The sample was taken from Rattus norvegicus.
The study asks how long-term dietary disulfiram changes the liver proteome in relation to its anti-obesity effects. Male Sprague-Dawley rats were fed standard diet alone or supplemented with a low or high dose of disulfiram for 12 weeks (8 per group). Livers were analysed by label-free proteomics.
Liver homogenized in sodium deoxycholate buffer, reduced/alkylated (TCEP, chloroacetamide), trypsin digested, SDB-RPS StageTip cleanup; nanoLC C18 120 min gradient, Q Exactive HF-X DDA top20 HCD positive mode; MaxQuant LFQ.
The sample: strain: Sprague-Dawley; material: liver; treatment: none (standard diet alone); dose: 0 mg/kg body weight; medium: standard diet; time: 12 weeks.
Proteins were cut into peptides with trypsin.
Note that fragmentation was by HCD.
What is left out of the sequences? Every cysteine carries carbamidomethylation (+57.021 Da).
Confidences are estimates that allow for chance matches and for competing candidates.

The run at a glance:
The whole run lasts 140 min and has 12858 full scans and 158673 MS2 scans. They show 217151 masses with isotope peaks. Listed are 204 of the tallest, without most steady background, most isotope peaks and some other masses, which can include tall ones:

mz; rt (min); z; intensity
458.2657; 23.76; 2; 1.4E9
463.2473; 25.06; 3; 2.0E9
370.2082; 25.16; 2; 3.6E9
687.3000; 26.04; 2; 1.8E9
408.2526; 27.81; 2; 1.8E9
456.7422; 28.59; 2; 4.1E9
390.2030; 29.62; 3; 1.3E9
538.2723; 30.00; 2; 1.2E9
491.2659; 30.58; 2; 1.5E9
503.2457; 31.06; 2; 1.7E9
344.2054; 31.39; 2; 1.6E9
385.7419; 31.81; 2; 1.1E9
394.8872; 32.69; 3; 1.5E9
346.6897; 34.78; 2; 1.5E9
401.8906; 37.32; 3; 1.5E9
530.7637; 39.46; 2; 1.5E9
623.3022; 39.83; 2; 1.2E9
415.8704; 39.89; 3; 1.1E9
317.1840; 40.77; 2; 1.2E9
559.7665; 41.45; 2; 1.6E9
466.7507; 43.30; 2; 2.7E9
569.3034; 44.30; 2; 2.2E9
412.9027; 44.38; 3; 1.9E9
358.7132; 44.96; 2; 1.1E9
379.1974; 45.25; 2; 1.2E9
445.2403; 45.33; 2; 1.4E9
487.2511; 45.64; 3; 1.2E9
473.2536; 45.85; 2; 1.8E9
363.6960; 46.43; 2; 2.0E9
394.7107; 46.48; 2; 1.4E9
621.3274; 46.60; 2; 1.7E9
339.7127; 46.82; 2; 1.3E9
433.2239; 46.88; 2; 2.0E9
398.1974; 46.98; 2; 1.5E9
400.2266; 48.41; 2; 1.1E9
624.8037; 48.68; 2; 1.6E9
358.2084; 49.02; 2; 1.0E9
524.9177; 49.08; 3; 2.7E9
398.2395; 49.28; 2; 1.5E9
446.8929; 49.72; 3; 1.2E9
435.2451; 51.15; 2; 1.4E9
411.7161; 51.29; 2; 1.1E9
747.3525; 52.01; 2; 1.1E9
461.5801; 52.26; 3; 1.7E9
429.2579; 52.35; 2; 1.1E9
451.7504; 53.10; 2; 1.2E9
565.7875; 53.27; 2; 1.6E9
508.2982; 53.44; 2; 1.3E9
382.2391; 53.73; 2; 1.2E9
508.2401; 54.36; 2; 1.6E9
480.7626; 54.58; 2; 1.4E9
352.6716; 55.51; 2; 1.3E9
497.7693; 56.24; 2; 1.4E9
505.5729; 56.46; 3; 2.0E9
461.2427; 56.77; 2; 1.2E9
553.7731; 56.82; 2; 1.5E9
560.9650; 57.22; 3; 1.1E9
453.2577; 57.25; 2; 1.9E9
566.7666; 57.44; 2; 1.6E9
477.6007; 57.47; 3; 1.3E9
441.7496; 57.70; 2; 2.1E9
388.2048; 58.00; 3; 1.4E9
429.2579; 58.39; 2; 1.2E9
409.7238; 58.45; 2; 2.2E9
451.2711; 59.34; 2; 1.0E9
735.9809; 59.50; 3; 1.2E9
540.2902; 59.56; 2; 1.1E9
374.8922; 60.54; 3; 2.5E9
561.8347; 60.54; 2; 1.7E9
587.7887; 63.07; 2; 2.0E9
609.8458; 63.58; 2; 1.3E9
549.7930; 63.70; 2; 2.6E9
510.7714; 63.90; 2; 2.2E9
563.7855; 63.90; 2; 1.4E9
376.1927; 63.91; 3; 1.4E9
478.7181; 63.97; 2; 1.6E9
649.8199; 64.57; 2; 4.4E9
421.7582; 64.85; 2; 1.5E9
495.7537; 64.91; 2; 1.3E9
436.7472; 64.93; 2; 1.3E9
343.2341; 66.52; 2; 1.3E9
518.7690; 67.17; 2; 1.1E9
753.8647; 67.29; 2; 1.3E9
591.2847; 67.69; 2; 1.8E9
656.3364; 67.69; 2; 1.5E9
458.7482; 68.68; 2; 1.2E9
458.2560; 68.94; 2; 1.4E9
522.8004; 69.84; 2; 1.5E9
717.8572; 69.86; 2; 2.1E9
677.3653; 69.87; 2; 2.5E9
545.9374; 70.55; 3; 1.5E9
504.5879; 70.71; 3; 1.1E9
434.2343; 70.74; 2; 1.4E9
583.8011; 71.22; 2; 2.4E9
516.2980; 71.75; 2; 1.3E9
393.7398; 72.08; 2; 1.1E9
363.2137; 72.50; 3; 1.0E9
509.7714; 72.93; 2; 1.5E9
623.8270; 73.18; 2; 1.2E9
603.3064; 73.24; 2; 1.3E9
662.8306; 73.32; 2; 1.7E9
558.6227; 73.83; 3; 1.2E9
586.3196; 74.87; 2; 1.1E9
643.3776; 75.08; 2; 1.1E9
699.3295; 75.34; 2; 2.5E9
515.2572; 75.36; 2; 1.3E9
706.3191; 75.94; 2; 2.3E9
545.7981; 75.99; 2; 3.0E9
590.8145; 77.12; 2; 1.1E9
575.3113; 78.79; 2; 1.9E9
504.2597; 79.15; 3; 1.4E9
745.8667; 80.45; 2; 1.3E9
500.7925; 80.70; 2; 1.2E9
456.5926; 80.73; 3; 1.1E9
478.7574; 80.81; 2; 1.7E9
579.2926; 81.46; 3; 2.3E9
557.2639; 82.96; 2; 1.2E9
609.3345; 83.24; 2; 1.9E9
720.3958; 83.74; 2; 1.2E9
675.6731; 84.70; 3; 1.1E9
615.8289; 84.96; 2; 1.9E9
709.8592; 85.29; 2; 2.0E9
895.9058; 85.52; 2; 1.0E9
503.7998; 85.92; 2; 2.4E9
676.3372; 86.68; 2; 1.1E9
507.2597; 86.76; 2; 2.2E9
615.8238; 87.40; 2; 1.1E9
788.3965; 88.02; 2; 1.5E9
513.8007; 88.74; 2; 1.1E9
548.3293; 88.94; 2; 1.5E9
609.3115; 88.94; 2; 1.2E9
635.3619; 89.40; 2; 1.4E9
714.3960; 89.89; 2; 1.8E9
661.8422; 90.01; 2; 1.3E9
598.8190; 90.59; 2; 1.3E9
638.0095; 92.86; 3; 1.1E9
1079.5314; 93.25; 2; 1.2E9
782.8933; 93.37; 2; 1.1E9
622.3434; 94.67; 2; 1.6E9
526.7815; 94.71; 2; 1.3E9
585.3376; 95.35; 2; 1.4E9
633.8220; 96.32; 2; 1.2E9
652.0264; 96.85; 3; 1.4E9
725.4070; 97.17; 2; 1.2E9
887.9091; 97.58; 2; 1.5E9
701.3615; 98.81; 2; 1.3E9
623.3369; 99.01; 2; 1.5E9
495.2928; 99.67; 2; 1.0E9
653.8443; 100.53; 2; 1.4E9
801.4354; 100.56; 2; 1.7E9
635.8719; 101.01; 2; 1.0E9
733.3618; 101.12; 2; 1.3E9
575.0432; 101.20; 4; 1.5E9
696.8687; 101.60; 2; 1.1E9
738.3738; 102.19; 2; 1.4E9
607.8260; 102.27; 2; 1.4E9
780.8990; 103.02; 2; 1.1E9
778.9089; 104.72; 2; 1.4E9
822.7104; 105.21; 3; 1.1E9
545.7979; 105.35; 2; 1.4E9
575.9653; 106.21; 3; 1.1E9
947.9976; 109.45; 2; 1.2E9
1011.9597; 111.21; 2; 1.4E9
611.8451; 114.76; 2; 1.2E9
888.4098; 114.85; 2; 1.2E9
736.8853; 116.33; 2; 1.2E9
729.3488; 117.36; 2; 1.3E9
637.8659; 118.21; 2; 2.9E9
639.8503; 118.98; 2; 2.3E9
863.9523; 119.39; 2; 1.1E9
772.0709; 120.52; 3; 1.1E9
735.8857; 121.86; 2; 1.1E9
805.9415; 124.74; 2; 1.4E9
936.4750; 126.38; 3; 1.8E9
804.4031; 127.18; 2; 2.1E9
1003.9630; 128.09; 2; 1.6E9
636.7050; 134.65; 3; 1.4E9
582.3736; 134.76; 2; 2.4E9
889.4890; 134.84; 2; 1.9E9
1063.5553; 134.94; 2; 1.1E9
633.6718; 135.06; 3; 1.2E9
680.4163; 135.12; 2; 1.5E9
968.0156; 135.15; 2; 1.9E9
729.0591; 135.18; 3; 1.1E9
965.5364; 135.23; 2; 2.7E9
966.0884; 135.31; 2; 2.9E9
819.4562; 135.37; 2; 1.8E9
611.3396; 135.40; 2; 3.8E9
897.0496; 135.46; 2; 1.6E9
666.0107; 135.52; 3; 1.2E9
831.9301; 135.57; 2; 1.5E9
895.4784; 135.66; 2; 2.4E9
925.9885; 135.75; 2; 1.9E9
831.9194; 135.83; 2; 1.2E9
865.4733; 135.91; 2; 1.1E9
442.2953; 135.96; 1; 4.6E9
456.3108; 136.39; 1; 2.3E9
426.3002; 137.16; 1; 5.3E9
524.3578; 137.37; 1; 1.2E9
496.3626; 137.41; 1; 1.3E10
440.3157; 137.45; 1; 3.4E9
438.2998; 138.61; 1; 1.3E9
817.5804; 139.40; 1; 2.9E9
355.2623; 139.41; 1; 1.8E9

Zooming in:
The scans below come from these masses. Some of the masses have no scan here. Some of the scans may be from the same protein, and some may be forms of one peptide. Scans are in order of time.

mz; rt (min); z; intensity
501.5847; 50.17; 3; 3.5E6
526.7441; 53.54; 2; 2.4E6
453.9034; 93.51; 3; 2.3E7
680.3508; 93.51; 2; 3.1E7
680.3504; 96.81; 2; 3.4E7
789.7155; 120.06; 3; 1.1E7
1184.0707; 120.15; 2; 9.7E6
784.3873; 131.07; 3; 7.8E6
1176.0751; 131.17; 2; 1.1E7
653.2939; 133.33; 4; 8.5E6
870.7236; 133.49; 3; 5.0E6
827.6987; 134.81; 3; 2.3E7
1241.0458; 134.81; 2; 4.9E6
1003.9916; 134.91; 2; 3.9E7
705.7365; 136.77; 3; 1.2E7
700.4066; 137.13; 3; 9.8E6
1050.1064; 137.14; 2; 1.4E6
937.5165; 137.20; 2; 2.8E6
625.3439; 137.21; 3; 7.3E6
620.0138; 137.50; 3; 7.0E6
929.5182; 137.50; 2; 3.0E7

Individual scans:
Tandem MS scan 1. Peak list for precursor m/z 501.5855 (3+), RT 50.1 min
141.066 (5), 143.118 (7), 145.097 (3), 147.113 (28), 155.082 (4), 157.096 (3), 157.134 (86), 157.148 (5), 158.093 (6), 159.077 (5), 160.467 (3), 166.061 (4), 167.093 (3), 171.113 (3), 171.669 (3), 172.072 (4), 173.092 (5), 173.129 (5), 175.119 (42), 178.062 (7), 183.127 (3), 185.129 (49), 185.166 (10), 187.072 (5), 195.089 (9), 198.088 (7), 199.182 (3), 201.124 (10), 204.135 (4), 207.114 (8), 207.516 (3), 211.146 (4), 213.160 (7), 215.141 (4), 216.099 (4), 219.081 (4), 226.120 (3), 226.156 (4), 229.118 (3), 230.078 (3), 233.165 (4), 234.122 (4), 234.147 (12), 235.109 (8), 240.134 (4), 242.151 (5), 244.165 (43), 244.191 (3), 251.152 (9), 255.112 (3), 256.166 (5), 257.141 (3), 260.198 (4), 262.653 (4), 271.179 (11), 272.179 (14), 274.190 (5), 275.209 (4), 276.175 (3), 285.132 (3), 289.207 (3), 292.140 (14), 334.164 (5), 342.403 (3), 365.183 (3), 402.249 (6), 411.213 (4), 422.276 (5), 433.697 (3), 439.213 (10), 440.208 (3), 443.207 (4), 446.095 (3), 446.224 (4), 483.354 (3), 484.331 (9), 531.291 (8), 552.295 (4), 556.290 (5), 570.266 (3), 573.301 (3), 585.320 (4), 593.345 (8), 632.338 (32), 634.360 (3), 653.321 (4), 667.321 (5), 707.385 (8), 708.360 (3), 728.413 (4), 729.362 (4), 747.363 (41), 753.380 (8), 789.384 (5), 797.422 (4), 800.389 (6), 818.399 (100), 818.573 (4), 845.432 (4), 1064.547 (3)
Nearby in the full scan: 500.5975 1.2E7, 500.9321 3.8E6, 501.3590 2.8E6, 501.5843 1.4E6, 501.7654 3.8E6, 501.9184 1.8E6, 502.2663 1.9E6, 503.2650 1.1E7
Leading candidate: PGHFLDENGNFKK
Reliability: 0.90
Source protein: Cytochrome P450 2C13, male-specific (Cyp2c13, P20814) (or a close relative)
Marked peaks: 147.113 = y1, 275.209 = y2, 422.276 = y3, 593.345 = y5, 707.385 = y6, 1064.547 = y9, 155.082 = b2, 292.140 = b3, 439.213 = b4, 552.295 = b5, 667.321 = b6, 334.164 = b6²⁺, 411.213 = a4

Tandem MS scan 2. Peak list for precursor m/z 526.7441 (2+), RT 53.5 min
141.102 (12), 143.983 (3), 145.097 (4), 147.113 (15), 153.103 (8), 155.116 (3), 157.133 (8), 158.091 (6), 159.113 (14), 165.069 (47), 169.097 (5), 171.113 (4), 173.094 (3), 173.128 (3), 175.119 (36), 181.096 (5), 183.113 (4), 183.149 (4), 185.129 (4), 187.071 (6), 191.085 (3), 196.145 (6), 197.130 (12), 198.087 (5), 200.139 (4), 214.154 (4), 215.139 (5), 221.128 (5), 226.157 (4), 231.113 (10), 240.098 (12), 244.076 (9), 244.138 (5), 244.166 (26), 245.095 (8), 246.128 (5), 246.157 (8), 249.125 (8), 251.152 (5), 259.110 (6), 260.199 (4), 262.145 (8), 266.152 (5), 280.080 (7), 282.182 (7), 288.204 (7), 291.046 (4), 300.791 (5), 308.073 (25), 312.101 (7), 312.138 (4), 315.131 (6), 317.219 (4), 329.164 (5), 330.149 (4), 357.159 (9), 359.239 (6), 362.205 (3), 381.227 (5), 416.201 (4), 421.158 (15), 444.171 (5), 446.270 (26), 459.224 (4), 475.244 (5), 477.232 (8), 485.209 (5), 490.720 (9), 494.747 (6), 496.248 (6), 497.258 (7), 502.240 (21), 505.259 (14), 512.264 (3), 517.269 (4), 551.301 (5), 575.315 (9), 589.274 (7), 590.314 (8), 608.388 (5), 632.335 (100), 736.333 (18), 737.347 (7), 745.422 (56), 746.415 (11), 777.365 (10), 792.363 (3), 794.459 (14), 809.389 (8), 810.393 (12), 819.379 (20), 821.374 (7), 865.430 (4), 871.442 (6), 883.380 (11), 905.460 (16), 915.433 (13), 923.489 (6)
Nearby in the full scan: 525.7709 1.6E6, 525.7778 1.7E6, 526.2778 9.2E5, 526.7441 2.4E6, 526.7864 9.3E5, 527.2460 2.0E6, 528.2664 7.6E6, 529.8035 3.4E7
Leading candidate: M(+15.99)CLGESLAR
Reliability: 0.90
Source protein: Cytochrome P450 2C13, male-specific (Cyp2c13, P20814)
Marked peaks: 175.119 = y1, 246.157 = y2, 359.239 = y3, 446.270 = y4, 575.315 = y5, 632.335 = y6, 745.422 = y7, 905.460 = y8, 308.073 = b2, 421.158 = b3, 158.091 = y1-NH3, 244.076 = b2-CH4SO, 357.159 = b3-CH4SO, 280.080 = a2, 494.747 = prec-CH4SO²⁺

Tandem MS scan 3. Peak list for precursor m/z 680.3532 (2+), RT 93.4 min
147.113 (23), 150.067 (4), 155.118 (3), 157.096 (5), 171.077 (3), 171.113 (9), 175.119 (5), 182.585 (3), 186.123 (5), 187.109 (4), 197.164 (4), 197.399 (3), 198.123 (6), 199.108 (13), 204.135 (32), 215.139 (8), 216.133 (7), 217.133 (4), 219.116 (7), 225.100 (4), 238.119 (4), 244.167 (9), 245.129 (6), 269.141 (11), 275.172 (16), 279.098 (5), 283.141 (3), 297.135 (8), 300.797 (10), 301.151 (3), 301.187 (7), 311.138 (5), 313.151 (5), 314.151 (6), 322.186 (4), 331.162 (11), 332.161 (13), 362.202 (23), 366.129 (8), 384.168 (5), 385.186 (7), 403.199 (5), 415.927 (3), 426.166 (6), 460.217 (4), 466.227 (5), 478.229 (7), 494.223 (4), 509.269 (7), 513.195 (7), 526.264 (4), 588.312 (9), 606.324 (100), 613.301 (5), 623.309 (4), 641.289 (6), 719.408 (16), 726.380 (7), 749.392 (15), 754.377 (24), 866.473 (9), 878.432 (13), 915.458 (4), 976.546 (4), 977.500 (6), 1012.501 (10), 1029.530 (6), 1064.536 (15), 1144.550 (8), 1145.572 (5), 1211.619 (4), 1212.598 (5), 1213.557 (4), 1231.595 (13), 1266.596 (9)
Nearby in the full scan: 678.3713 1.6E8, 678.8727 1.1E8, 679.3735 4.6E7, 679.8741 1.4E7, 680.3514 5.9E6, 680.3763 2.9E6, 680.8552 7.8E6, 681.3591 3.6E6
Leading candidate: KSDYFLPFSAGK
Reliability: 0.50
Other candidates: KSDYFIPFSAGK 0.50
Source protein: Cytochrome P450 2C13, male-specific (Cyp2c13, P20814) (or a close relative)
Marked peaks for the leading candidate: 147.113 = y1, 204.135 = y2, 275.172 = y3, 362.202 = y4, 509.269 = y5, 606.324 = y6, 719.408 = y7, 866.473 = y8, 1029.530 = y9, 1144.550 = y10, 1231.595 = y11, 216.133 = b2, 331.162 = b3, 494.223 = b4, 641.289 = b5, 754.377 = b6, 186.123 = y2-H2O, 187.109 = y2-NH3, 588.312 = y6-H2O, 1012.501 = y9-NH3, 198.123 = b2-H2O, 199.108 = b2-NH3, 313.151 = b3-H2O, 466.227 = a4, 726.380 = a6, 217.133 = internal PF-CO, 245.129 = internal PF, 279.098 = internal DY, 283.141 = internal YF-CO, 311.138 = internal YF, 314.151 = internal PFS-H2O, 332.161 = internal PFS, 366.129 = internal SDY, 403.199 = internal PFSA, 426.166 = internal DYF, 460.217 = internal PFSAG, 513.195 = internal SDYF

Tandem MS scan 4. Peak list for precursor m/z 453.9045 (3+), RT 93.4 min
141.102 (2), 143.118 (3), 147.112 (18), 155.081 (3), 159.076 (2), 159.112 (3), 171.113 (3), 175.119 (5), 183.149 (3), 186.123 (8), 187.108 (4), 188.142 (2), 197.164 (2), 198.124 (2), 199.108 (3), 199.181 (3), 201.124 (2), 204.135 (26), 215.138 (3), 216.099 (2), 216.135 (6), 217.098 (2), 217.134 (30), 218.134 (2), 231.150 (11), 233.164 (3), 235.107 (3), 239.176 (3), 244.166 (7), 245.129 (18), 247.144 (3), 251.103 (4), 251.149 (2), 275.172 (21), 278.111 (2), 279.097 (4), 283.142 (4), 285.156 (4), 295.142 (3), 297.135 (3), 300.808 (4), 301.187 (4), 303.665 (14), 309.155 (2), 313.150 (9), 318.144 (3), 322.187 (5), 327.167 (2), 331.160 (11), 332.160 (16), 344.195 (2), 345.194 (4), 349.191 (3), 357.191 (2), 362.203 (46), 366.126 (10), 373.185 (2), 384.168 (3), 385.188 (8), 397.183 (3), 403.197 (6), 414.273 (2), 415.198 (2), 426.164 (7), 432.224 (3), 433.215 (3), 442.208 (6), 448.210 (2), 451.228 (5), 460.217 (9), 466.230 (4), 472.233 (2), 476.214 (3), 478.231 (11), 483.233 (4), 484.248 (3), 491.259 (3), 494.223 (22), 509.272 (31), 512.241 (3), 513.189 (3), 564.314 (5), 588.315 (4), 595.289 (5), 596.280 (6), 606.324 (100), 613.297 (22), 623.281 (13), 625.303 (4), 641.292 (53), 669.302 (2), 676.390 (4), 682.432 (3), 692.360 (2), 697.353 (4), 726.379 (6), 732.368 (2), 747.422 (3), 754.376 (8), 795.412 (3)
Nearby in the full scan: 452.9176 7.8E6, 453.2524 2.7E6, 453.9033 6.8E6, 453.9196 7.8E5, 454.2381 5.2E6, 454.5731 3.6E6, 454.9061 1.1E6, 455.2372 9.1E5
Leading candidate: KSDYFLPFSAGK
Reliability: 0.50
Other candidates: KSDYFIPFSAGK 0.50
Source protein: Cytochrome P450 2C13, male-specific (Cyp2c13, P20814) (or a close relative)
Marked peaks for the leading candidate: 147.112 = y1, 204.135 = y2, 275.172 = y3, 362.203 = y4, 509.272 = y5, 606.324 = y6, 303.665 = y6²⁺, 216.135 = b2, 331.160 = b3, 494.223 = b4, 641.292 = b5, 754.376 = b6, 186.123 = y2-H2O, 187.108 = y2-NH3, 344.195 = y4-H2O, 491.259 = y5-H2O, 588.315 = y6-H2O, 198.124 = b2-H2O, 199.108 = b2-NH3, 313.150 = b3-H2O, 476.214 = b4-H2O, 623.281 = b5-H2O, 188.142 = a2, 466.230 = a4, 613.297 = a5, 726.379 = a6, 159.076 = internal SA, 216.099 = internal SAG, 217.098 = internal FS-H2O, 217.134 = internal PF-CO, 235.107 = internal FS, 245.129 = internal PF, 251.103 = internal DY-CO, 279.097 = internal DY, 332.160 = internal PFS, 403.197 = internal PFSA, 426.164 = internal DYF, 460.217 = internal PFSAG, 218.134 = internal PF-CO isotope

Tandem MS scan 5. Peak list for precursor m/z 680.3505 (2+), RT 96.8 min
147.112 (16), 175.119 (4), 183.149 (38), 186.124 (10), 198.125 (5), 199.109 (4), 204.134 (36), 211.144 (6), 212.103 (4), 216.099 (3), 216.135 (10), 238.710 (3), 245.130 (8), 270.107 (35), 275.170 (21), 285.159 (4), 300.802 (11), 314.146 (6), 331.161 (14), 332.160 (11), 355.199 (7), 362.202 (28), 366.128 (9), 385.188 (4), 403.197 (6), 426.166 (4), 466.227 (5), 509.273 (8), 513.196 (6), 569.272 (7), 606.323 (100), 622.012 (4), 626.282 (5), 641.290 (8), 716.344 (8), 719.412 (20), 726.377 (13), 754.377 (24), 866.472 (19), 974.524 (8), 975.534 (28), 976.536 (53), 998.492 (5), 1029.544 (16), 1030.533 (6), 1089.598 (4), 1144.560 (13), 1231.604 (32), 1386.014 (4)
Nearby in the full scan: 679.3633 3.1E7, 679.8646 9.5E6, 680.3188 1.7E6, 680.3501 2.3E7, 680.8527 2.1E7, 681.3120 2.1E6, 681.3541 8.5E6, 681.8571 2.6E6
Leading candidate: KSDYFLPFSAGK
Reliability: 0.50
Other candidates: KSDYFIPFSAGK 0.50
Source protein: Cytochrome P450 2C13, male-specific (Cyp2c13, P20814) (or a close relative)
Marked peaks for the leading candidate: 147.112 = y1, 204.134 = y2, 275.170 = y3, 362.202 = y4, 509.273 = y5, 606.323 = y6, 719.412 = y7, 866.472 = y8, 1029.544 = y9, 1144.560 = y10, 1231.604 = y11, 216.135 = b2, 331.161 = b3, 641.290 = b5, 754.377 = b6, 998.492 = b8, 186.124 = y2-H2O, 198.125 = b2-H2O, 199.109 = b2-NH3, 726.377 = a6, 183.149 = internal LP-CO, 211.144 = internal LP, 216.099 = internal SAG, 245.130 = internal PF, 332.160 = internal PFS, 366.128 = internal SDY, 403.197 = internal PFSA, 426.166 = internal DYF, 513.196 = internal SDYF

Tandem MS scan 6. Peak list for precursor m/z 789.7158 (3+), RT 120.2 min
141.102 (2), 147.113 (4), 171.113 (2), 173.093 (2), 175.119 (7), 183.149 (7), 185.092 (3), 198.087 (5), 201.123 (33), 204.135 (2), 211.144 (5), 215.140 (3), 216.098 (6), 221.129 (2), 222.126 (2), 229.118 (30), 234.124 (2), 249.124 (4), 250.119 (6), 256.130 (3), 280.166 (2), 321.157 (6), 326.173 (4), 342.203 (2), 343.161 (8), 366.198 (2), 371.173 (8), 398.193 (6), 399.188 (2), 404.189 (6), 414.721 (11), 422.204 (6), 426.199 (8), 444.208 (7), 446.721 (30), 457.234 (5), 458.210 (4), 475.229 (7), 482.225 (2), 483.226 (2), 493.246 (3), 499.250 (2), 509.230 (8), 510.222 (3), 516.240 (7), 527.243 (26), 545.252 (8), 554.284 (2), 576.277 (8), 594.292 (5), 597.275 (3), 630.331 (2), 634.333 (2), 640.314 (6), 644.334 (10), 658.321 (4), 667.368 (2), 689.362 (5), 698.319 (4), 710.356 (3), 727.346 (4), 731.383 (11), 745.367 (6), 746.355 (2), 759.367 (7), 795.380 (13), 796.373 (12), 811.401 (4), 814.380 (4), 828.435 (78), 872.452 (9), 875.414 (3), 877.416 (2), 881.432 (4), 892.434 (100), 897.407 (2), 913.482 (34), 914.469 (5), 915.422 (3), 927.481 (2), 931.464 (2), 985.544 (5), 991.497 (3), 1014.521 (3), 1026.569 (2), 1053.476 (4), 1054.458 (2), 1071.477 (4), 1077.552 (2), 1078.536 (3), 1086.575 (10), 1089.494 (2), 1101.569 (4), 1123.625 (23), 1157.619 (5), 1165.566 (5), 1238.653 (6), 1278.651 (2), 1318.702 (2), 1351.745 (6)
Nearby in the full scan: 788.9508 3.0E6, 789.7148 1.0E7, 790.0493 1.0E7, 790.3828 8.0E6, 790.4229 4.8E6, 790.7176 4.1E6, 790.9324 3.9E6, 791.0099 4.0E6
Leading candidate: DINTTPICSSLSSVPPTFQM(+15.99)R
Reliability: 0.99
Source protein: Cytochrome P450 2C13, male-specific (Cyp2c13, P20814)
Marked peaks: 175.119 = y1, 597.275 = y4, 795.380 = y6, 398.193 = y6²⁺, 892.434 = y7, 446.721 = y7²⁺, 991.497 = y8, 1078.536 = y9, 1165.566 = y10, 1278.651 = y11, 229.118 = b2, 343.161 = b3, 444.208 = b4, 545.252 = b5, 915.422 = b8, 1089.494 = b10, 634.333 = y5-CH4SO, 731.383 = y6-CH4SO, 366.198 = y6-CH4SO²⁺, 828.435 = y7-CH4SO, 875.414 = y7-NH3, 414.721 = y7-CH4SO²⁺, 1101.569 = y10-CH4SO, 426.199 = b4-H2O, 527.243 = b5-H2O, 897.407 = b8-H2O, 1071.477 = b10-H2O, 201.123 = a2, 183.149 = internal PI-CO, 198.087 = internal NT-H2O, 211.144 = internal PI, 216.098 = internal NT, 221.129 = internal TF-CO, 249.124 = internal TF, 371.173 = internal PIC, 458.210 = internal PICS, 658.321 = internal PICSSL

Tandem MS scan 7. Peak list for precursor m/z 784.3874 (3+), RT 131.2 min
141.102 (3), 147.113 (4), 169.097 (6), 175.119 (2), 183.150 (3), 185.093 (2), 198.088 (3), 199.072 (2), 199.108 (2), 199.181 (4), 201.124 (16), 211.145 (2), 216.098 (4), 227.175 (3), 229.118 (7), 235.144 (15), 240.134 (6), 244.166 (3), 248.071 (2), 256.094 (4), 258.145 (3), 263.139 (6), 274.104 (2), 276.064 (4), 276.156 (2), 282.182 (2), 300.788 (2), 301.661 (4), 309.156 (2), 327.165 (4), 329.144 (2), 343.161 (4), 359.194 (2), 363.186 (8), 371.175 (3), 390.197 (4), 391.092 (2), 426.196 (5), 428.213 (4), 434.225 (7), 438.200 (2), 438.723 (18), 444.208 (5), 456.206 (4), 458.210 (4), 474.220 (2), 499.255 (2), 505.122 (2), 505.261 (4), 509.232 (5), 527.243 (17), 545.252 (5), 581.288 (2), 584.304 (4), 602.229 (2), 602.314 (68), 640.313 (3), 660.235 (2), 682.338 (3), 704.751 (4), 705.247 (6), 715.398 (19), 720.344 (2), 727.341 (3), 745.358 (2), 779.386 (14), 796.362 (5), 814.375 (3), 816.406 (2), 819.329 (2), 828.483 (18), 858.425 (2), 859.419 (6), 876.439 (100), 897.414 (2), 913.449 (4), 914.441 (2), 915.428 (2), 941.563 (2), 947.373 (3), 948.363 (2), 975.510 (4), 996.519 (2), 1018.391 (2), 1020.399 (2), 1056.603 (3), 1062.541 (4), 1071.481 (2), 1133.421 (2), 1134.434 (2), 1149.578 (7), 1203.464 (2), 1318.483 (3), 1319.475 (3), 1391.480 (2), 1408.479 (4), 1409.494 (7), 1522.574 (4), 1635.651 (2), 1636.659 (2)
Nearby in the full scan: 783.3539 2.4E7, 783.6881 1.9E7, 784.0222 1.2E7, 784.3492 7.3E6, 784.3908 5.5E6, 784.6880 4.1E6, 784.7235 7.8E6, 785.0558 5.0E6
Against scan 6, the neutral mass is about 15.99 Da lighter. Shared peaks include scan 6's b2, b3, b4, b5, b8 and y1. Shifted by that mass, divided by the ion's charge: that scan's y4 to 581.288, y6 to 779.386, y6²⁺ to 390.197, y7 to 876.439, y7²⁺ to 438.723.
Leading candidate: DINTTPICSSLSSVPPTFQMR
Reliability: 0.99
Source protein: Cytochrome P450 2C13, male-specific (Cyp2c13, P20814)
Marked peaks: 175.119 = y1, 581.288 = y4, 682.338 = y5, 779.386 = y6, 390.197 = y6²⁺, 876.439 = y7, 438.723 = y7²⁺, 975.510 = y8, 1062.541 = y9, 1149.578 = y10, 229.118 = b2, 343.161 = b3, 444.208 = b4, 545.252 = b5, 915.428 = b8, 858.425 = y7-H2O, 859.419 = y7-NH3, 426.196 = b4-H2O, 527.243 = b5-H2O, 897.414 = b8-H2O, 1071.481 = b10-H2O, 201.124 = a2, 183.150 = internal PI-CO, 198.088 = internal NT-H2O, 199.108 = internal TP, 211.145 = internal PI, 216.098 = internal NT, 248.071 = internal CS, 371.175 = internal PIC, 458.210 = internal PICS

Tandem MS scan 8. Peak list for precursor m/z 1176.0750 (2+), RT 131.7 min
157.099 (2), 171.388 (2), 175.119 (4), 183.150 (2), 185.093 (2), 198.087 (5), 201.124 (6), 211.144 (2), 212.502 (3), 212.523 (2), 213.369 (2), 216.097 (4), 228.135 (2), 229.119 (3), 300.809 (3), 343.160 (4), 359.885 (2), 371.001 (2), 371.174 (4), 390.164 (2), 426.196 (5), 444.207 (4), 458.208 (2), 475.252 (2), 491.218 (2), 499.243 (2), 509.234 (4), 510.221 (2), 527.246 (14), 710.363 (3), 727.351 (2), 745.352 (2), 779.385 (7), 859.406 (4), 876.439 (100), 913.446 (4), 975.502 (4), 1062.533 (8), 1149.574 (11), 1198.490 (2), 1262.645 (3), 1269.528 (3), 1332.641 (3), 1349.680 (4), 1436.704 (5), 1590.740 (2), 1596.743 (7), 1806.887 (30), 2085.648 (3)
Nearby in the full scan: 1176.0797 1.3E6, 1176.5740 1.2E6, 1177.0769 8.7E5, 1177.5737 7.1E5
The same neutral mass as scan 7, at another charge and at about the same time. Shared peaks include that scan's b3, b4, y1, y6, y7, y8, y9 and y10.
Leading candidate: DINTTPICSSLSSVPPTFQMR
Reliability: 0.99
Source protein: Cytochrome P450 2C13, male-specific (Cyp2c13, P20814)
Marked peaks: 175.119 = y1, 779.385 = y6, 876.439 = y7, 975.502 = y8, 1062.533 = y9, 1149.574 = y10, 1262.645 = y11, 1349.680 = y12, 1436.704 = y13, 1596.743 = y14, 1806.887 = y16, 229.119 = b2, 343.160 = b3, 444.207 = b4, 859.406 = y7-NH3, 1332.641 = y12-NH3, 426.196 = b4-H2O, 527.246 = b5-H2O, 201.124 = a2, 183.150 = internal PI-CO, 198.087 = internal NT-H2O, 211.144 = internal PI, 216.097 = internal NT, 228.135 = internal IN, 371.174 = internal PIC, 458.208 = internal PICS

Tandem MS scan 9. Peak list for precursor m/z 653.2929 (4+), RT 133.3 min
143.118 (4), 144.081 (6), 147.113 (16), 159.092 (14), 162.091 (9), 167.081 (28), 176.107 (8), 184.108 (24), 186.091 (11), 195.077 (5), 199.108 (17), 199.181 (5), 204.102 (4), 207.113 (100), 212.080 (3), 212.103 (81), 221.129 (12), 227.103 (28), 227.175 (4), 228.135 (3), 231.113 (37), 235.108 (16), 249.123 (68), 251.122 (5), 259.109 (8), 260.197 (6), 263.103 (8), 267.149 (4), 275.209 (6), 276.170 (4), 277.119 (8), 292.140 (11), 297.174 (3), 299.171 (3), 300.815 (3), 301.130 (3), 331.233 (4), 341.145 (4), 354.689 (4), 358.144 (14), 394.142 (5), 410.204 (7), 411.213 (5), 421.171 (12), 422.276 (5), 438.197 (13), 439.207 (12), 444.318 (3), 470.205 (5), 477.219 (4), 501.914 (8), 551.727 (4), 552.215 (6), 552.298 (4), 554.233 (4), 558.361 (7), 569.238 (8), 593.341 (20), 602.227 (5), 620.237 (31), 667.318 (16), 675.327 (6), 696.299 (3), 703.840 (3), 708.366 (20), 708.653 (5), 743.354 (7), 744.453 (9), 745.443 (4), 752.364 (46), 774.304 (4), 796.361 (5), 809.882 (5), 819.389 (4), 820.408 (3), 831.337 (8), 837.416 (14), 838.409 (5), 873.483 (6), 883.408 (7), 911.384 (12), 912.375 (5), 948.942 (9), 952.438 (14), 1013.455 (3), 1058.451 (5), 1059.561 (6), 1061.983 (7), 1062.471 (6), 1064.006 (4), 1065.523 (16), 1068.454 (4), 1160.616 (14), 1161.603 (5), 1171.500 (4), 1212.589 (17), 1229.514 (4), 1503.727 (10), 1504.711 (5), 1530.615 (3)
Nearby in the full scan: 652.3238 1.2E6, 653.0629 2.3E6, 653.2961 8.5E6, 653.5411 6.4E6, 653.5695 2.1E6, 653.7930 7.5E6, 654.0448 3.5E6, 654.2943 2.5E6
Compared with scan 1, the neutral mass is about 1107.41 Da heavier. Shared peaks include scan 1's y1, y2, y3 and y5.
Leading candidate: EFPNPEMFDPGHFLDEN(+0.98)GNFKK
Reliability: 0.99
Source protein: Cytochrome P450 2C13, male-specific (Cyp2c13, P20814) (or a close relative)
Marked peaks: 147.113 = y1, 275.209 = y2, 422.276 = y3, 593.341 = y5, 297.174 = y5²⁺, 708.366 = y6, 354.689 = y6²⁺, 837.416 = y7, 952.438 = y8, 1065.523 = y9, 1212.589 = y10, 675.327 = y11²⁺, 703.840 = y12²⁺, 1503.727 = y13, 752.364 = y13²⁺, 501.914 = y13³⁺, 809.882 = y14²⁺, 883.408 = y15²⁺, 948.942 = y16²⁺, 1013.455 = y17²⁺, 1061.983 = y18²⁺, 277.119 = b2, 410.204 = y7-H2O²⁺, 743.354 = y13-H2O²⁺, 259.109 = b2-H2O, 470.205 = b4-H2O, 696.299 = b6-H2O, 249.123 = a2, 292.140 = internal PGH, 341.145 = internal NPE, 358.144 = internal PEM, 394.142 = internal MFD, 438.197 = internal PNPE, 439.207 = internal PGHF, 552.298 = internal PGHFL, 569.238 = internal PNPEM, 620.237 = internal PEMFD, 667.318 = internal PGHFLD

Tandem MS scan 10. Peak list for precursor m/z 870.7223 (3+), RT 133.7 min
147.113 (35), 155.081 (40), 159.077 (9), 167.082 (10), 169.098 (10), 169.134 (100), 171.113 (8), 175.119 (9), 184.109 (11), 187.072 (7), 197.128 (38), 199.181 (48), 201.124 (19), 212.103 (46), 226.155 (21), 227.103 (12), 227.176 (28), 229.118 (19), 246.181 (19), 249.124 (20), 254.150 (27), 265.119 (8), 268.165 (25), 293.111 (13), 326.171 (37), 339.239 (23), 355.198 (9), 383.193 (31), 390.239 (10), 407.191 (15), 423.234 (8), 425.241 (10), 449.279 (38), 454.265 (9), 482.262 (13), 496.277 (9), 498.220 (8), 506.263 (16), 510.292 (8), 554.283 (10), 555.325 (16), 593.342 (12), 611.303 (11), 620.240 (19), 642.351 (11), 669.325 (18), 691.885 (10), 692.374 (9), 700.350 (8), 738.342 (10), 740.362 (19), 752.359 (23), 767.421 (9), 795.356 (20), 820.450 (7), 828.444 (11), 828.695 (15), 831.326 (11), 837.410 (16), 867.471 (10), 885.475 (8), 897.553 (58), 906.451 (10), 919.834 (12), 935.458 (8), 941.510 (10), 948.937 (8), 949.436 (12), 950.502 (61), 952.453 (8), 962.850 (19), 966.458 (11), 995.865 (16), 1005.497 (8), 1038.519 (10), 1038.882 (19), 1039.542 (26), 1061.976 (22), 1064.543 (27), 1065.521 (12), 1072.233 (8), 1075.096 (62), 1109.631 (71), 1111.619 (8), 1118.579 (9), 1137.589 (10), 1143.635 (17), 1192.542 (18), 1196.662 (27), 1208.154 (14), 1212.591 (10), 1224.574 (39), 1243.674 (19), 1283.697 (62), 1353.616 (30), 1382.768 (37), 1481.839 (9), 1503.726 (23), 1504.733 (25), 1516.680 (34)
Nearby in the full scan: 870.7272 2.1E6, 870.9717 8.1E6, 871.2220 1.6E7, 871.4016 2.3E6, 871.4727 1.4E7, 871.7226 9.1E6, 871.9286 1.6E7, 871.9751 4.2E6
The same neutral mass as scan 9, in a different charge state and at about the same time. The peaks in common include that scan's y5, y7, y9, y10, y13, y13²⁺, y16²⁺ and y18²⁺.
Leading candidate: EFPNPEMFDPGHFLDEN(+0.98)GNFKK
Reliability: 0.85
Source protein: Cytochrome P450 2C13, male-specific (Cyp2c13, P20814) (or a close relative)
Marked peaks: 147.113 = y1, 593.342 = y5, 837.410 = y7, 1065.521 = y9, 1212.591 = y10, 1503.726 = y13, 752.359 = y13²⁺, 948.937 = y16²⁺, 1061.976 = y18²⁺, 249.124 = a2, 949.436 = y16²⁺ isotope, 1504.733 = y13 isotope

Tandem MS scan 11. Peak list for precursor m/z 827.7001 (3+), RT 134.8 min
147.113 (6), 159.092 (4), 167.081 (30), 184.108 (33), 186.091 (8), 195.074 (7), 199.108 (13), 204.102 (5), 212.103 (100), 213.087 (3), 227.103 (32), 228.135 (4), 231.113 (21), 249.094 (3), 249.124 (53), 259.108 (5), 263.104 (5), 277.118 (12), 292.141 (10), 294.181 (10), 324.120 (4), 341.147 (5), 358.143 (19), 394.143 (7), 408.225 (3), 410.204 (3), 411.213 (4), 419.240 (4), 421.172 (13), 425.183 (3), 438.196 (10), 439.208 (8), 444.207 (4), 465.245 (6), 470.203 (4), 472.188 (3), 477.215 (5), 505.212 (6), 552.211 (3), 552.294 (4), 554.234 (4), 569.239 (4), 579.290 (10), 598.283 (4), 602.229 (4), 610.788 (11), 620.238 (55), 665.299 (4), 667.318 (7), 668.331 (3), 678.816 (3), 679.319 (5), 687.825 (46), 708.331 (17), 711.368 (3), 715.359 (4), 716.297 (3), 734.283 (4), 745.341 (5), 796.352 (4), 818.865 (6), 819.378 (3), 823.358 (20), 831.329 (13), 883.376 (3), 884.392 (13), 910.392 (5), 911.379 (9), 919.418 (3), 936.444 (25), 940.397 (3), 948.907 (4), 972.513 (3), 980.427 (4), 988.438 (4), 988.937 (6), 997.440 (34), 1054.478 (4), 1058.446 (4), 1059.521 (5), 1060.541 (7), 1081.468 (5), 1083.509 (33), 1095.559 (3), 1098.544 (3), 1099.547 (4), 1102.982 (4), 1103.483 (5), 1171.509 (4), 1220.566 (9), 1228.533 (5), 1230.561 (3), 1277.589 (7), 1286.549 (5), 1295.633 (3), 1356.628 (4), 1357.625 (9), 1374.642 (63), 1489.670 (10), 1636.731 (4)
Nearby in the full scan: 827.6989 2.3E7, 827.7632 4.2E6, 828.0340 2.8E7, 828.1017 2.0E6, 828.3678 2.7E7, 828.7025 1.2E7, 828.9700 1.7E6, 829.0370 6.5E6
Against scan 9, this peptide measures about 129.06 Da lighter. Recurring here: that scan's b2 and y1. Moved by the same mass, divided by the ion's charge: that scan's y6 to 579.290 (y5 here), y8 to 823.358 (y7 here), y9 to 936.444 (y8 here), y10 to 1083.509 (y9 here), y11²⁺ to 610.788 (y10²⁺ here).
Leading candidate: EFPNPEMFDPGHFLDENGNFK
Reliability: 0.99
Source protein: Cytochrome P450 2C13, male-specific (Cyp2c13, P20814) (or a close relative)
Marked peaks: 147.113 = y1, 294.181 = y2, 408.225 = y3, 465.245 = y4, 579.290 = y5, 708.331 = y6, 823.358 = y7, 936.444 = y8, 1083.509 = y9, 1220.566 = y10, 610.788 = y10²⁺, 1277.589 = y11, 1374.642 = y12, 687.825 = y12²⁺, 1489.670 = y13, 745.341 = y13²⁺, 1636.731 = y14, 818.865 = y14²⁺, 884.392 = y15²⁺, 948.907 = y16²⁺, 997.440 = y17²⁺, 1102.982 = y19²⁺, 277.118 = b2, 919.418 = y8-NH3, 1356.628 = y12-H2O, 1357.625 = y12-NH3, 678.816 = y12-H2O²⁺, 679.319 = y12-NH3²⁺, 940.397 = y16-NH3²⁺, 988.438 = y17-H2O²⁺, 259.108 = b2-H2O, 470.203 = b4-H2O, 249.124 = a2, 184.108 = internal PN-CO, 199.108 = internal PE-CO, 212.103 = internal PN, 213.087 = internal DP, 227.103 = internal PE, 263.104 = internal FD, 292.141 = internal PGH, 341.147 = internal NPE, 358.143 = internal PEM, 394.143 = internal MFD, 438.196 = internal PNPE, 439.208 = internal PGHF, 472.188 = internal NPEM, 505.212 = internal PEMF, 552.294 = internal PGHFL, 569.239 = internal PNPEM, 620.238 = internal PEMFD, 667.318 = internal PGHFLD, 988.937 = y17-H2O²⁺ isotope, 1103.483 = y19²⁺ isotope

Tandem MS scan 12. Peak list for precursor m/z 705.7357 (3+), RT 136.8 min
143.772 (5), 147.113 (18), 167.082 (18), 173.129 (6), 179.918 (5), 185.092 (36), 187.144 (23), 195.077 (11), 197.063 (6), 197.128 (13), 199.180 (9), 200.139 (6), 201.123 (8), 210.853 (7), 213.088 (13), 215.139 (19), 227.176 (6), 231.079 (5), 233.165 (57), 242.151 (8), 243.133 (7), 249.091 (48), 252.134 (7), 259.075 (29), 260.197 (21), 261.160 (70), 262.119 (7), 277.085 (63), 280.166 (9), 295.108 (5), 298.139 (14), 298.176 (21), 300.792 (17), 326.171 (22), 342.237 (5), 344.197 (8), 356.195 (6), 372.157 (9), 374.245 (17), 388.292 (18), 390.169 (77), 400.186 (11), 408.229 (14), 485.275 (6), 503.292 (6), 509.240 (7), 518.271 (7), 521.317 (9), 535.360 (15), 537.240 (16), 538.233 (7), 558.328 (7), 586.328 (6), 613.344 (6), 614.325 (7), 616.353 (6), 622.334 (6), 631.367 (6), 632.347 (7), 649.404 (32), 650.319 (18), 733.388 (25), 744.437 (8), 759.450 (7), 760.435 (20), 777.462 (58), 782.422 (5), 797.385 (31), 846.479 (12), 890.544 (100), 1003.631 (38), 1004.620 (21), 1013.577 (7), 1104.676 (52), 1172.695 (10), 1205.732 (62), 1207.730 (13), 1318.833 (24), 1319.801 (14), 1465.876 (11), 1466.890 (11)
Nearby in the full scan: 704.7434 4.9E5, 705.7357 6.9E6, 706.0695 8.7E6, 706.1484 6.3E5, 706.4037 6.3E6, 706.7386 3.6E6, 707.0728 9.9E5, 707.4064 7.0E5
Leading candidate: M(+15.99)ELFLFLTTILQNFKLK
Reliability: 0.99
Source protein: Cytochrome P450 2C13, male-specific (Cyp2c13, P20814) (or a close relative)
Marked peaks: 147.113 = y1, 260.197 = y2, 388.292 = y3, 535.360 = y4, 649.404 = y5, 777.462 = y6, 890.544 = y7, 1003.631 = y8, 1104.676 = y9, 1205.732 = y10, 1465.876 = y12, 277.085 = b2, 390.169 = b3, 537.240 = b4, 650.319 = b5, 797.385 = b6, 760.435 = y6-NH3, 213.088 = b2-CH4SO, 259.075 = b2-H2O, 326.171 = b3-CH4SO, 372.157 = b3-H2O, 733.388 = b6-CH4SO, 846.479 = b7-CH4SO, 249.091 = a2, 509.240 = a4, 187.144 = internal LT-CO, 197.128 = internal LT-H2O, 199.180 = internal IL-CO, 215.139 = internal LT, 227.176 = internal IL, 233.165 = internal LF-CO, 242.151 = internal LQ, 243.133 = internal EL, 261.160 = internal LF, 262.119 = internal NF, 356.195 = internal LQN, 374.245 = internal LFL, 408.229 = internal FLF, 518.271 = internal QNFK, 1466.890 = y12 isotope

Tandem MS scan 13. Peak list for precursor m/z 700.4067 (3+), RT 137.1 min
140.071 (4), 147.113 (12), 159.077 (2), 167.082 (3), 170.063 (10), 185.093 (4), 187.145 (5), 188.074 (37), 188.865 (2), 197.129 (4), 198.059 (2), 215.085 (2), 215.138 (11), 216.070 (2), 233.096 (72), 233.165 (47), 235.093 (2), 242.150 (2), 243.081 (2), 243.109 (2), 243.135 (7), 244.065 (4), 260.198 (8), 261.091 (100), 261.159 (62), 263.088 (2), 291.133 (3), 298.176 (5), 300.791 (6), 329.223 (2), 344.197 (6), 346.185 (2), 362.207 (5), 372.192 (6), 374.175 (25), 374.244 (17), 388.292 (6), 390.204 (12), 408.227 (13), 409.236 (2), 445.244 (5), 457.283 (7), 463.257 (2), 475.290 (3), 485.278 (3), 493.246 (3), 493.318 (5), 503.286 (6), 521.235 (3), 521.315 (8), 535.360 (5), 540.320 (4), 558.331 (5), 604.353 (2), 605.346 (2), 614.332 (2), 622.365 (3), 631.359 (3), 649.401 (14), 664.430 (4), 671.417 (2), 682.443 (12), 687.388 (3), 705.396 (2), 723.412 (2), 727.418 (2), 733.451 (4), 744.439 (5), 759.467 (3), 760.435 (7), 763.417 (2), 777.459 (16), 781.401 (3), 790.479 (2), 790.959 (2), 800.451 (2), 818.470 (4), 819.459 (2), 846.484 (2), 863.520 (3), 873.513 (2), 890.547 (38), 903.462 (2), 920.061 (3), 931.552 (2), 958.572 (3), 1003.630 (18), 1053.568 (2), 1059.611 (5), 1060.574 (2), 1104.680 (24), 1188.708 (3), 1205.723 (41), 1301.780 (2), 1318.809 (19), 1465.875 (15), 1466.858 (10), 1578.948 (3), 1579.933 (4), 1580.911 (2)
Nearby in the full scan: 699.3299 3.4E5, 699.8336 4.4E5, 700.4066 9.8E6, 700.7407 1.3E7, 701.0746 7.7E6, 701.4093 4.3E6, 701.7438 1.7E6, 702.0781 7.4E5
Relative to scan 12, the neutral mass is about 15.99 Da lighter. Shared peaks include that scan's y4, y5, y6, y7, y8, y9, y10 and y12. Shifted by that mass: that scan's b2 to 261.091, b3 to 374.175, b6 to 781.401.
Leading candidate: MELFLFLTTILQNFKLK
Reliability: 0.99
Source protein: Cytochrome P450 2C13, male-specific (Cyp2c13, P20814) (or a close relative)
Marked peaks: 147.113 = y1, 260.198 = y2, 388.292 = y3, 535.360 = y4, 649.401 = y5, 777.459 = y6, 890.547 = y7, 1003.630 = y8, 1104.680 = y9, 1205.723 = y10, 1318.809 = y11, 1465.875 = y12, 1578.948 = y13, 863.520 = y14²⁺, 920.061 = y15²⁺, 261.091 = b2, 374.175 = b3, 781.401 = b6, 760.435 = y6-NH3, 873.513 = y7-NH3, 1188.708 = y10-NH3, 1301.780 = y11-NH3, 243.081 = b2-H2O, 233.096 = a2, 187.145 = internal LT-CO, 197.129 = internal LT-H2O, 215.138 = internal LT, 233.165 = internal LF-CO, 242.150 = internal LQ, 243.109 = internal QN, 243.135 = internal EL, 261.159 = internal LF, 344.197 = internal FLT-H2O, 362.207 = internal FLT, 372.192 = internal ELF-H2O, 374.244 = internal LFL, 390.204 = internal ELF, 408.227 = internal FLF, 463.257 = internal FLTT, 475.290 = internal LFLT, 503.286 = internal ELFL, 521.315 = internal LFLF

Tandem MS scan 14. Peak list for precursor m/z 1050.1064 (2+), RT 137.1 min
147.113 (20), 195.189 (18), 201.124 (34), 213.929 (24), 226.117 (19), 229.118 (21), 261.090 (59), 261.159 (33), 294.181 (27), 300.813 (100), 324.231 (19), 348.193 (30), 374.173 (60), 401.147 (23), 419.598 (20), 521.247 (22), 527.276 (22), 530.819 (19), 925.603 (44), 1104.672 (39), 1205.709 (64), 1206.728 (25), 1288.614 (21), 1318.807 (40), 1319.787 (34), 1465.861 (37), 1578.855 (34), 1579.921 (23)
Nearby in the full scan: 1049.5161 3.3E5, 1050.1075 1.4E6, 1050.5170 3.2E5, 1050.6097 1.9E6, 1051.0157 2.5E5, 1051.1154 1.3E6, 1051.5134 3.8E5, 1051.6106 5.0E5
Same neutral mass as scan 13, in a different charge state and at about the same time. Shared peaks include scan 13's b2, b3, y1, y9, y10, y11 and y12.
Leading candidate: MELFLFLTTILQNFKLK
Reliability: 0.99
Source protein: Cytochrome P450 2C13, male-specific (Cyp2c13, P20814) (or a close relative)
Marked peaks: 147.113 = y1, 1104.672 = y9, 1205.709 = y10, 1318.807 = y11, 1465.861 = y12, 261.090 = b2, 374.173 = b3, 521.247 = b4

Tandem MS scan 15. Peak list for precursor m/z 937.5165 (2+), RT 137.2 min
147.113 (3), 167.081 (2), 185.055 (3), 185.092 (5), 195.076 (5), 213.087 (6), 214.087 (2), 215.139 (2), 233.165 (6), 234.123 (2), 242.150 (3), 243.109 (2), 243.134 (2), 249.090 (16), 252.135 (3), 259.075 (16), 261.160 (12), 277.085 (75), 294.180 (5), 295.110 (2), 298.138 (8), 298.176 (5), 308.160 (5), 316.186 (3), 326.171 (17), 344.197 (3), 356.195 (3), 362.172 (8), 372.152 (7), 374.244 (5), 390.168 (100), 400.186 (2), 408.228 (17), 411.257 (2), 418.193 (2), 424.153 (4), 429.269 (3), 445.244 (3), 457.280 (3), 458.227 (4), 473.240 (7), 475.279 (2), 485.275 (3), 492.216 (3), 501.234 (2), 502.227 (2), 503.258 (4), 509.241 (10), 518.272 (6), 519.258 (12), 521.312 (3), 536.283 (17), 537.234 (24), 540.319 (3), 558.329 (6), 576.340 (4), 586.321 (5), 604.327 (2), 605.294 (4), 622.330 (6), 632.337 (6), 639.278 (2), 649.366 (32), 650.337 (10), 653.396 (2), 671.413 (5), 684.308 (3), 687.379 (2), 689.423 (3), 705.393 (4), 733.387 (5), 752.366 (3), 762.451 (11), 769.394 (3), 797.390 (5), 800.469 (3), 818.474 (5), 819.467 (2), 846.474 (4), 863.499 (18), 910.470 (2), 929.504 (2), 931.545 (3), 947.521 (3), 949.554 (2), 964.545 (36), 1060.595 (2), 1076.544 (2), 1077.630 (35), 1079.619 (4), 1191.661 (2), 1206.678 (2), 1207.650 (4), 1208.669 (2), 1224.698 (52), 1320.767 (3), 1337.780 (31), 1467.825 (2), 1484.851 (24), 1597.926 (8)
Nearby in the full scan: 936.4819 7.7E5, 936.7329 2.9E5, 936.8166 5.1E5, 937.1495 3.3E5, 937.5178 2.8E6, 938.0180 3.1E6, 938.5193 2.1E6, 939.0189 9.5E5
Against scan 12, this peptide measures about 241.17 Da lighter. Shared peaks include that scan's b2, b3, b4, b6 and y1. Shifted by that mass: scan 12's y5 to 408.228 (y3 here), y6 to 536.283 (y4 here), y7 to 649.366 (y5 here), y8 to 762.451 (y6 here), y9 to 863.499 (y7 here).
Leading candidate: M(+15.99)ELFLFLTTILQNFK
Reliability: 0.90
Source protein: Cytochrome P450 2C13, male-specific (Cyp2c13, P20814) (or a close relative)
Marked peaks: 147.113 = y1, 294.180 = y2, 408.228 = y3, 536.283 = y4, 649.366 = y5, 762.451 = y6, 863.499 = y7, 964.545 = y8, 1077.630 = y9, 1224.698 = y10, 1337.780 = y11, 1484.851 = y12, 1597.926 = y13, 277.085 = b2, 390.168 = b3, 537.234 = b4, 797.390 = b6, 910.470 = b7, 518.272 = y4-H2O, 519.258 = y4-NH3, 632.337 = y5-NH3, 846.474 = y7-NH3, 947.521 = y8-NH3, 1060.595 = y9-NH3, 1206.678 = y10-H2O, 1320.767 = y11-NH3, 1467.825 = y12-NH3, 213.087 = b2-CH4SO, 259.075 = b2-H2O, 326.171 = b3-CH4SO, 473.240 = b4-CH4SO, 586.321 = b5-CH4SO, 733.387 = b6-CH4SO, 1207.650 = b10-H2O, 249.090 = a2, 362.172 = a3, 509.241 = a4, 769.394 = a6, 215.139 = internal LT, 233.165 = internal LF-CO, 242.150 = internal LQ, 243.109 = internal QN, 243.134 = internal EL, 261.160 = internal LF, 298.176 = internal LTT-H2O, 316.186 = internal LTT, 356.195 = internal LQN, 374.244 = internal LFL, 429.269 = internal LTTI, 503.258 = internal LQNF, 521.312 = internal LFLF

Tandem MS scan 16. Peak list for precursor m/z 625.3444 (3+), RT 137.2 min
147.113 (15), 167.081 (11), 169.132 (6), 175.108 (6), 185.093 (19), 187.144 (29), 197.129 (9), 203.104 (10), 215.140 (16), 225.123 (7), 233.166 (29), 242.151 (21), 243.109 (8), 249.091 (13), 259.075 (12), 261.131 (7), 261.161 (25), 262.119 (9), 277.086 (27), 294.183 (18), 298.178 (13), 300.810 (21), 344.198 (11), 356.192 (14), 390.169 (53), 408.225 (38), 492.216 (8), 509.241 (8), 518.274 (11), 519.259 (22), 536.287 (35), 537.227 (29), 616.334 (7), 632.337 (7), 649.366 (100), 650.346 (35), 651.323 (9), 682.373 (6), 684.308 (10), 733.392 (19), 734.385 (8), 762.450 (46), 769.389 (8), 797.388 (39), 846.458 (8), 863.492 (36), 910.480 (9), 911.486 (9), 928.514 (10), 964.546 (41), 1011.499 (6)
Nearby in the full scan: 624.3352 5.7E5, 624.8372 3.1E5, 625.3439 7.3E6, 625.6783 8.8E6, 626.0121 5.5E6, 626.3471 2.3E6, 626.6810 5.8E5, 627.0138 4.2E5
The same neutral mass as scan 15, at another charge and at about the same time. Recurring here: that scan's y1, y2, y3, y4, y5, y6, y7 and y8.
Leading candidate: M(+15.99)ELFLFLTTILQNFK
Reliability: 0.99
Source protein: Cytochrome P450 2C13, male-specific (Cyp2c13, P20814) (or a close relative)
Marked peaks: 147.113 = y1, 294.183 = y2, 408.225 = y3, 536.287 = y4, 649.366 = y5, 762.450 = y6, 863.492 = y7, 964.546 = y8, 277.086 = b2, 390.169 = b3, 537.227 = b4, 797.388 = b6, 910.480 = b7, 518.274 = y4-H2O, 519.259 = y4-NH3, 632.337 = y5-NH3, 846.458 = y7-NH3, 259.075 = b2-H2O, 733.392 = b6-CH4SO, 249.091 = a2, 509.241 = a4, 175.108 = internal TT-CO, 185.093 = internal TT-H2O, 187.144 = internal LT-CO, 197.129 = internal LT-H2O, 203.104 = internal TT, 215.140 = internal LT, 233.166 = internal LF-CO, 242.151 = internal LQ, 243.109 = internal QN, 261.161 = internal LF, 262.119 = internal NF, 356.192 = internal LQN, 911.486 = b7 isotope

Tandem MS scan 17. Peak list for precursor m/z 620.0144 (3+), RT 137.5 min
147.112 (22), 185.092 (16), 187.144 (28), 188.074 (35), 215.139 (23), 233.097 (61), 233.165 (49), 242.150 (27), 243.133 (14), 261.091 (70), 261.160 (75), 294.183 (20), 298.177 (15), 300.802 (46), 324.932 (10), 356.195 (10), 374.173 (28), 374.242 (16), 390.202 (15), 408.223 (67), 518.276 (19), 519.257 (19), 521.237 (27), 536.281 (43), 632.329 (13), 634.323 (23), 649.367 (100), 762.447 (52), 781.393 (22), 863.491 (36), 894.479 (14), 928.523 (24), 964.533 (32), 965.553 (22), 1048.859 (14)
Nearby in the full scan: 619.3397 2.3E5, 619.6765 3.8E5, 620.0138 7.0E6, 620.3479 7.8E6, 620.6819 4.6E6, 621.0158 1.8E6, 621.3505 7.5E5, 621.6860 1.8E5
Against scan 16, this peptide measures about 15.99 Da lighter. The peaks in common include that scan's y1, y2, y3, y4, y5, y6, y7 and y8. Shifted by that mass: that scan's b2 to 261.091, b3 to 374.173, b4 to 521.237, b6 to 781.393, b7 to 894.479.
Leading candidate: MELFLFLTTILQNFK
Reliability: 0.99
Source protein: Cytochrome P450 2C13, male-specific (Cyp2c13, P20814) (or a close relative)
Marked peaks: 147.112 = y1, 294.183 = y2, 408.223 = y3, 536.281 = y4, 649.367 = y5, 762.447 = y6, 863.491 = y7, 964.533 = y8, 261.091 = b2, 374.173 = b3, 521.237 = b4, 634.323 = b5, 781.393 = b6, 894.479 = b7, 519.257 = y4-NH3, 632.329 = y5-NH3, 233.097 = a2, 187.144 = internal LT-CO, 215.139 = internal LT, 233.165 = internal LF-CO, 242.150 = internal LQ, 243.133 = internal EL, 261.160 = internal LF, 356.195 = internal LQN, 374.242 = internal LFL, 390.202 = internal ELF

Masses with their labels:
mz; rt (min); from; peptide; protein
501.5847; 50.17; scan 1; PGHFLDENGNFKK; Cyp2c13 (or a close relative)
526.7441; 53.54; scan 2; M(+15.99)CLGESLAR; Cyp2c13
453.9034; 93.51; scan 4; KSDYFLPFSAGK (I or L uncertain); Cyp2c13 (or a close relative)
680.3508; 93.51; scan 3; KSDYFLPFSAGK (I or L uncertain); Cyp2c13 (or a close relative)
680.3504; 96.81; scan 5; KSDYFLPFSAGK (I or L uncertain); Cyp2c13 (or a close relative)
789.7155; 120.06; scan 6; DINTTPICSSLSSVPPTFQM(+15.99)R; Cyp2c13
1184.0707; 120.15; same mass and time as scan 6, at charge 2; DINTTPICSSLSSVPPTFQM(+15.99)R; Cyp2c13
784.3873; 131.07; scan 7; DINTTPICSSLSSVPPTFQMR; Cyp2c13
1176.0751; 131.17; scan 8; DINTTPICSSLSSVPPTFQMR; Cyp2c13
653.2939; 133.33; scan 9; EFPNPEMFDPGHFLDEN(+0.98)GNFKK; Cyp2c13 (or a close relative)
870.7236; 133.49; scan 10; EFPNPEMFDPGHFLDEN(+0.98)GNFKK; Cyp2c13 (or a close relative)
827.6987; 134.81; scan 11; EFPNPEMFDPGHFLDENGNFK; Cyp2c13 (or a close relative)
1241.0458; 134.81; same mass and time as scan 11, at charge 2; EFPNPEMFDPGHFLDENGNFK; Cyp2c13 (or a close relative)
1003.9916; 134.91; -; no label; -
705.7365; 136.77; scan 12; M(+15.99)ELFLFLTTILQNFKLK; Cyp2c13 (or a close relative)
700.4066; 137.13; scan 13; MELFLFLTTILQNFKLK; Cyp2c13 (or a close relative)
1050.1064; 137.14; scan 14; MELFLFLTTILQNFKLK; Cyp2c13 (or a close relative)
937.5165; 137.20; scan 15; M(+15.99)ELFLFLTTILQNFK; Cyp2c13 (or a close relative)
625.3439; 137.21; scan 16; M(+15.99)ELFLFLTTILQNFK; Cyp2c13 (or a close relative)
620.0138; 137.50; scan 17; MELFLFLTTILQNFK; Cyp2c13 (or a close relative)
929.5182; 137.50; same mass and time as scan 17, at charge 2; MELFLFLTTILQNFK; Cyp2c13 (or a close relative)

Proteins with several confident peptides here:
- Scans 1, 2, 3, 4, 5, 6, 7, 8, 9, 10, 11, 12, 13, 14, 15, 16 and 17: 8 peptides of Cytochrome P450 2C13, male-specific (Cyp2c13, P20814). These scans cover residues 400-432, 434-459 and 466-486 of its 490 residues. 6 of the peptides could also come from a close relative.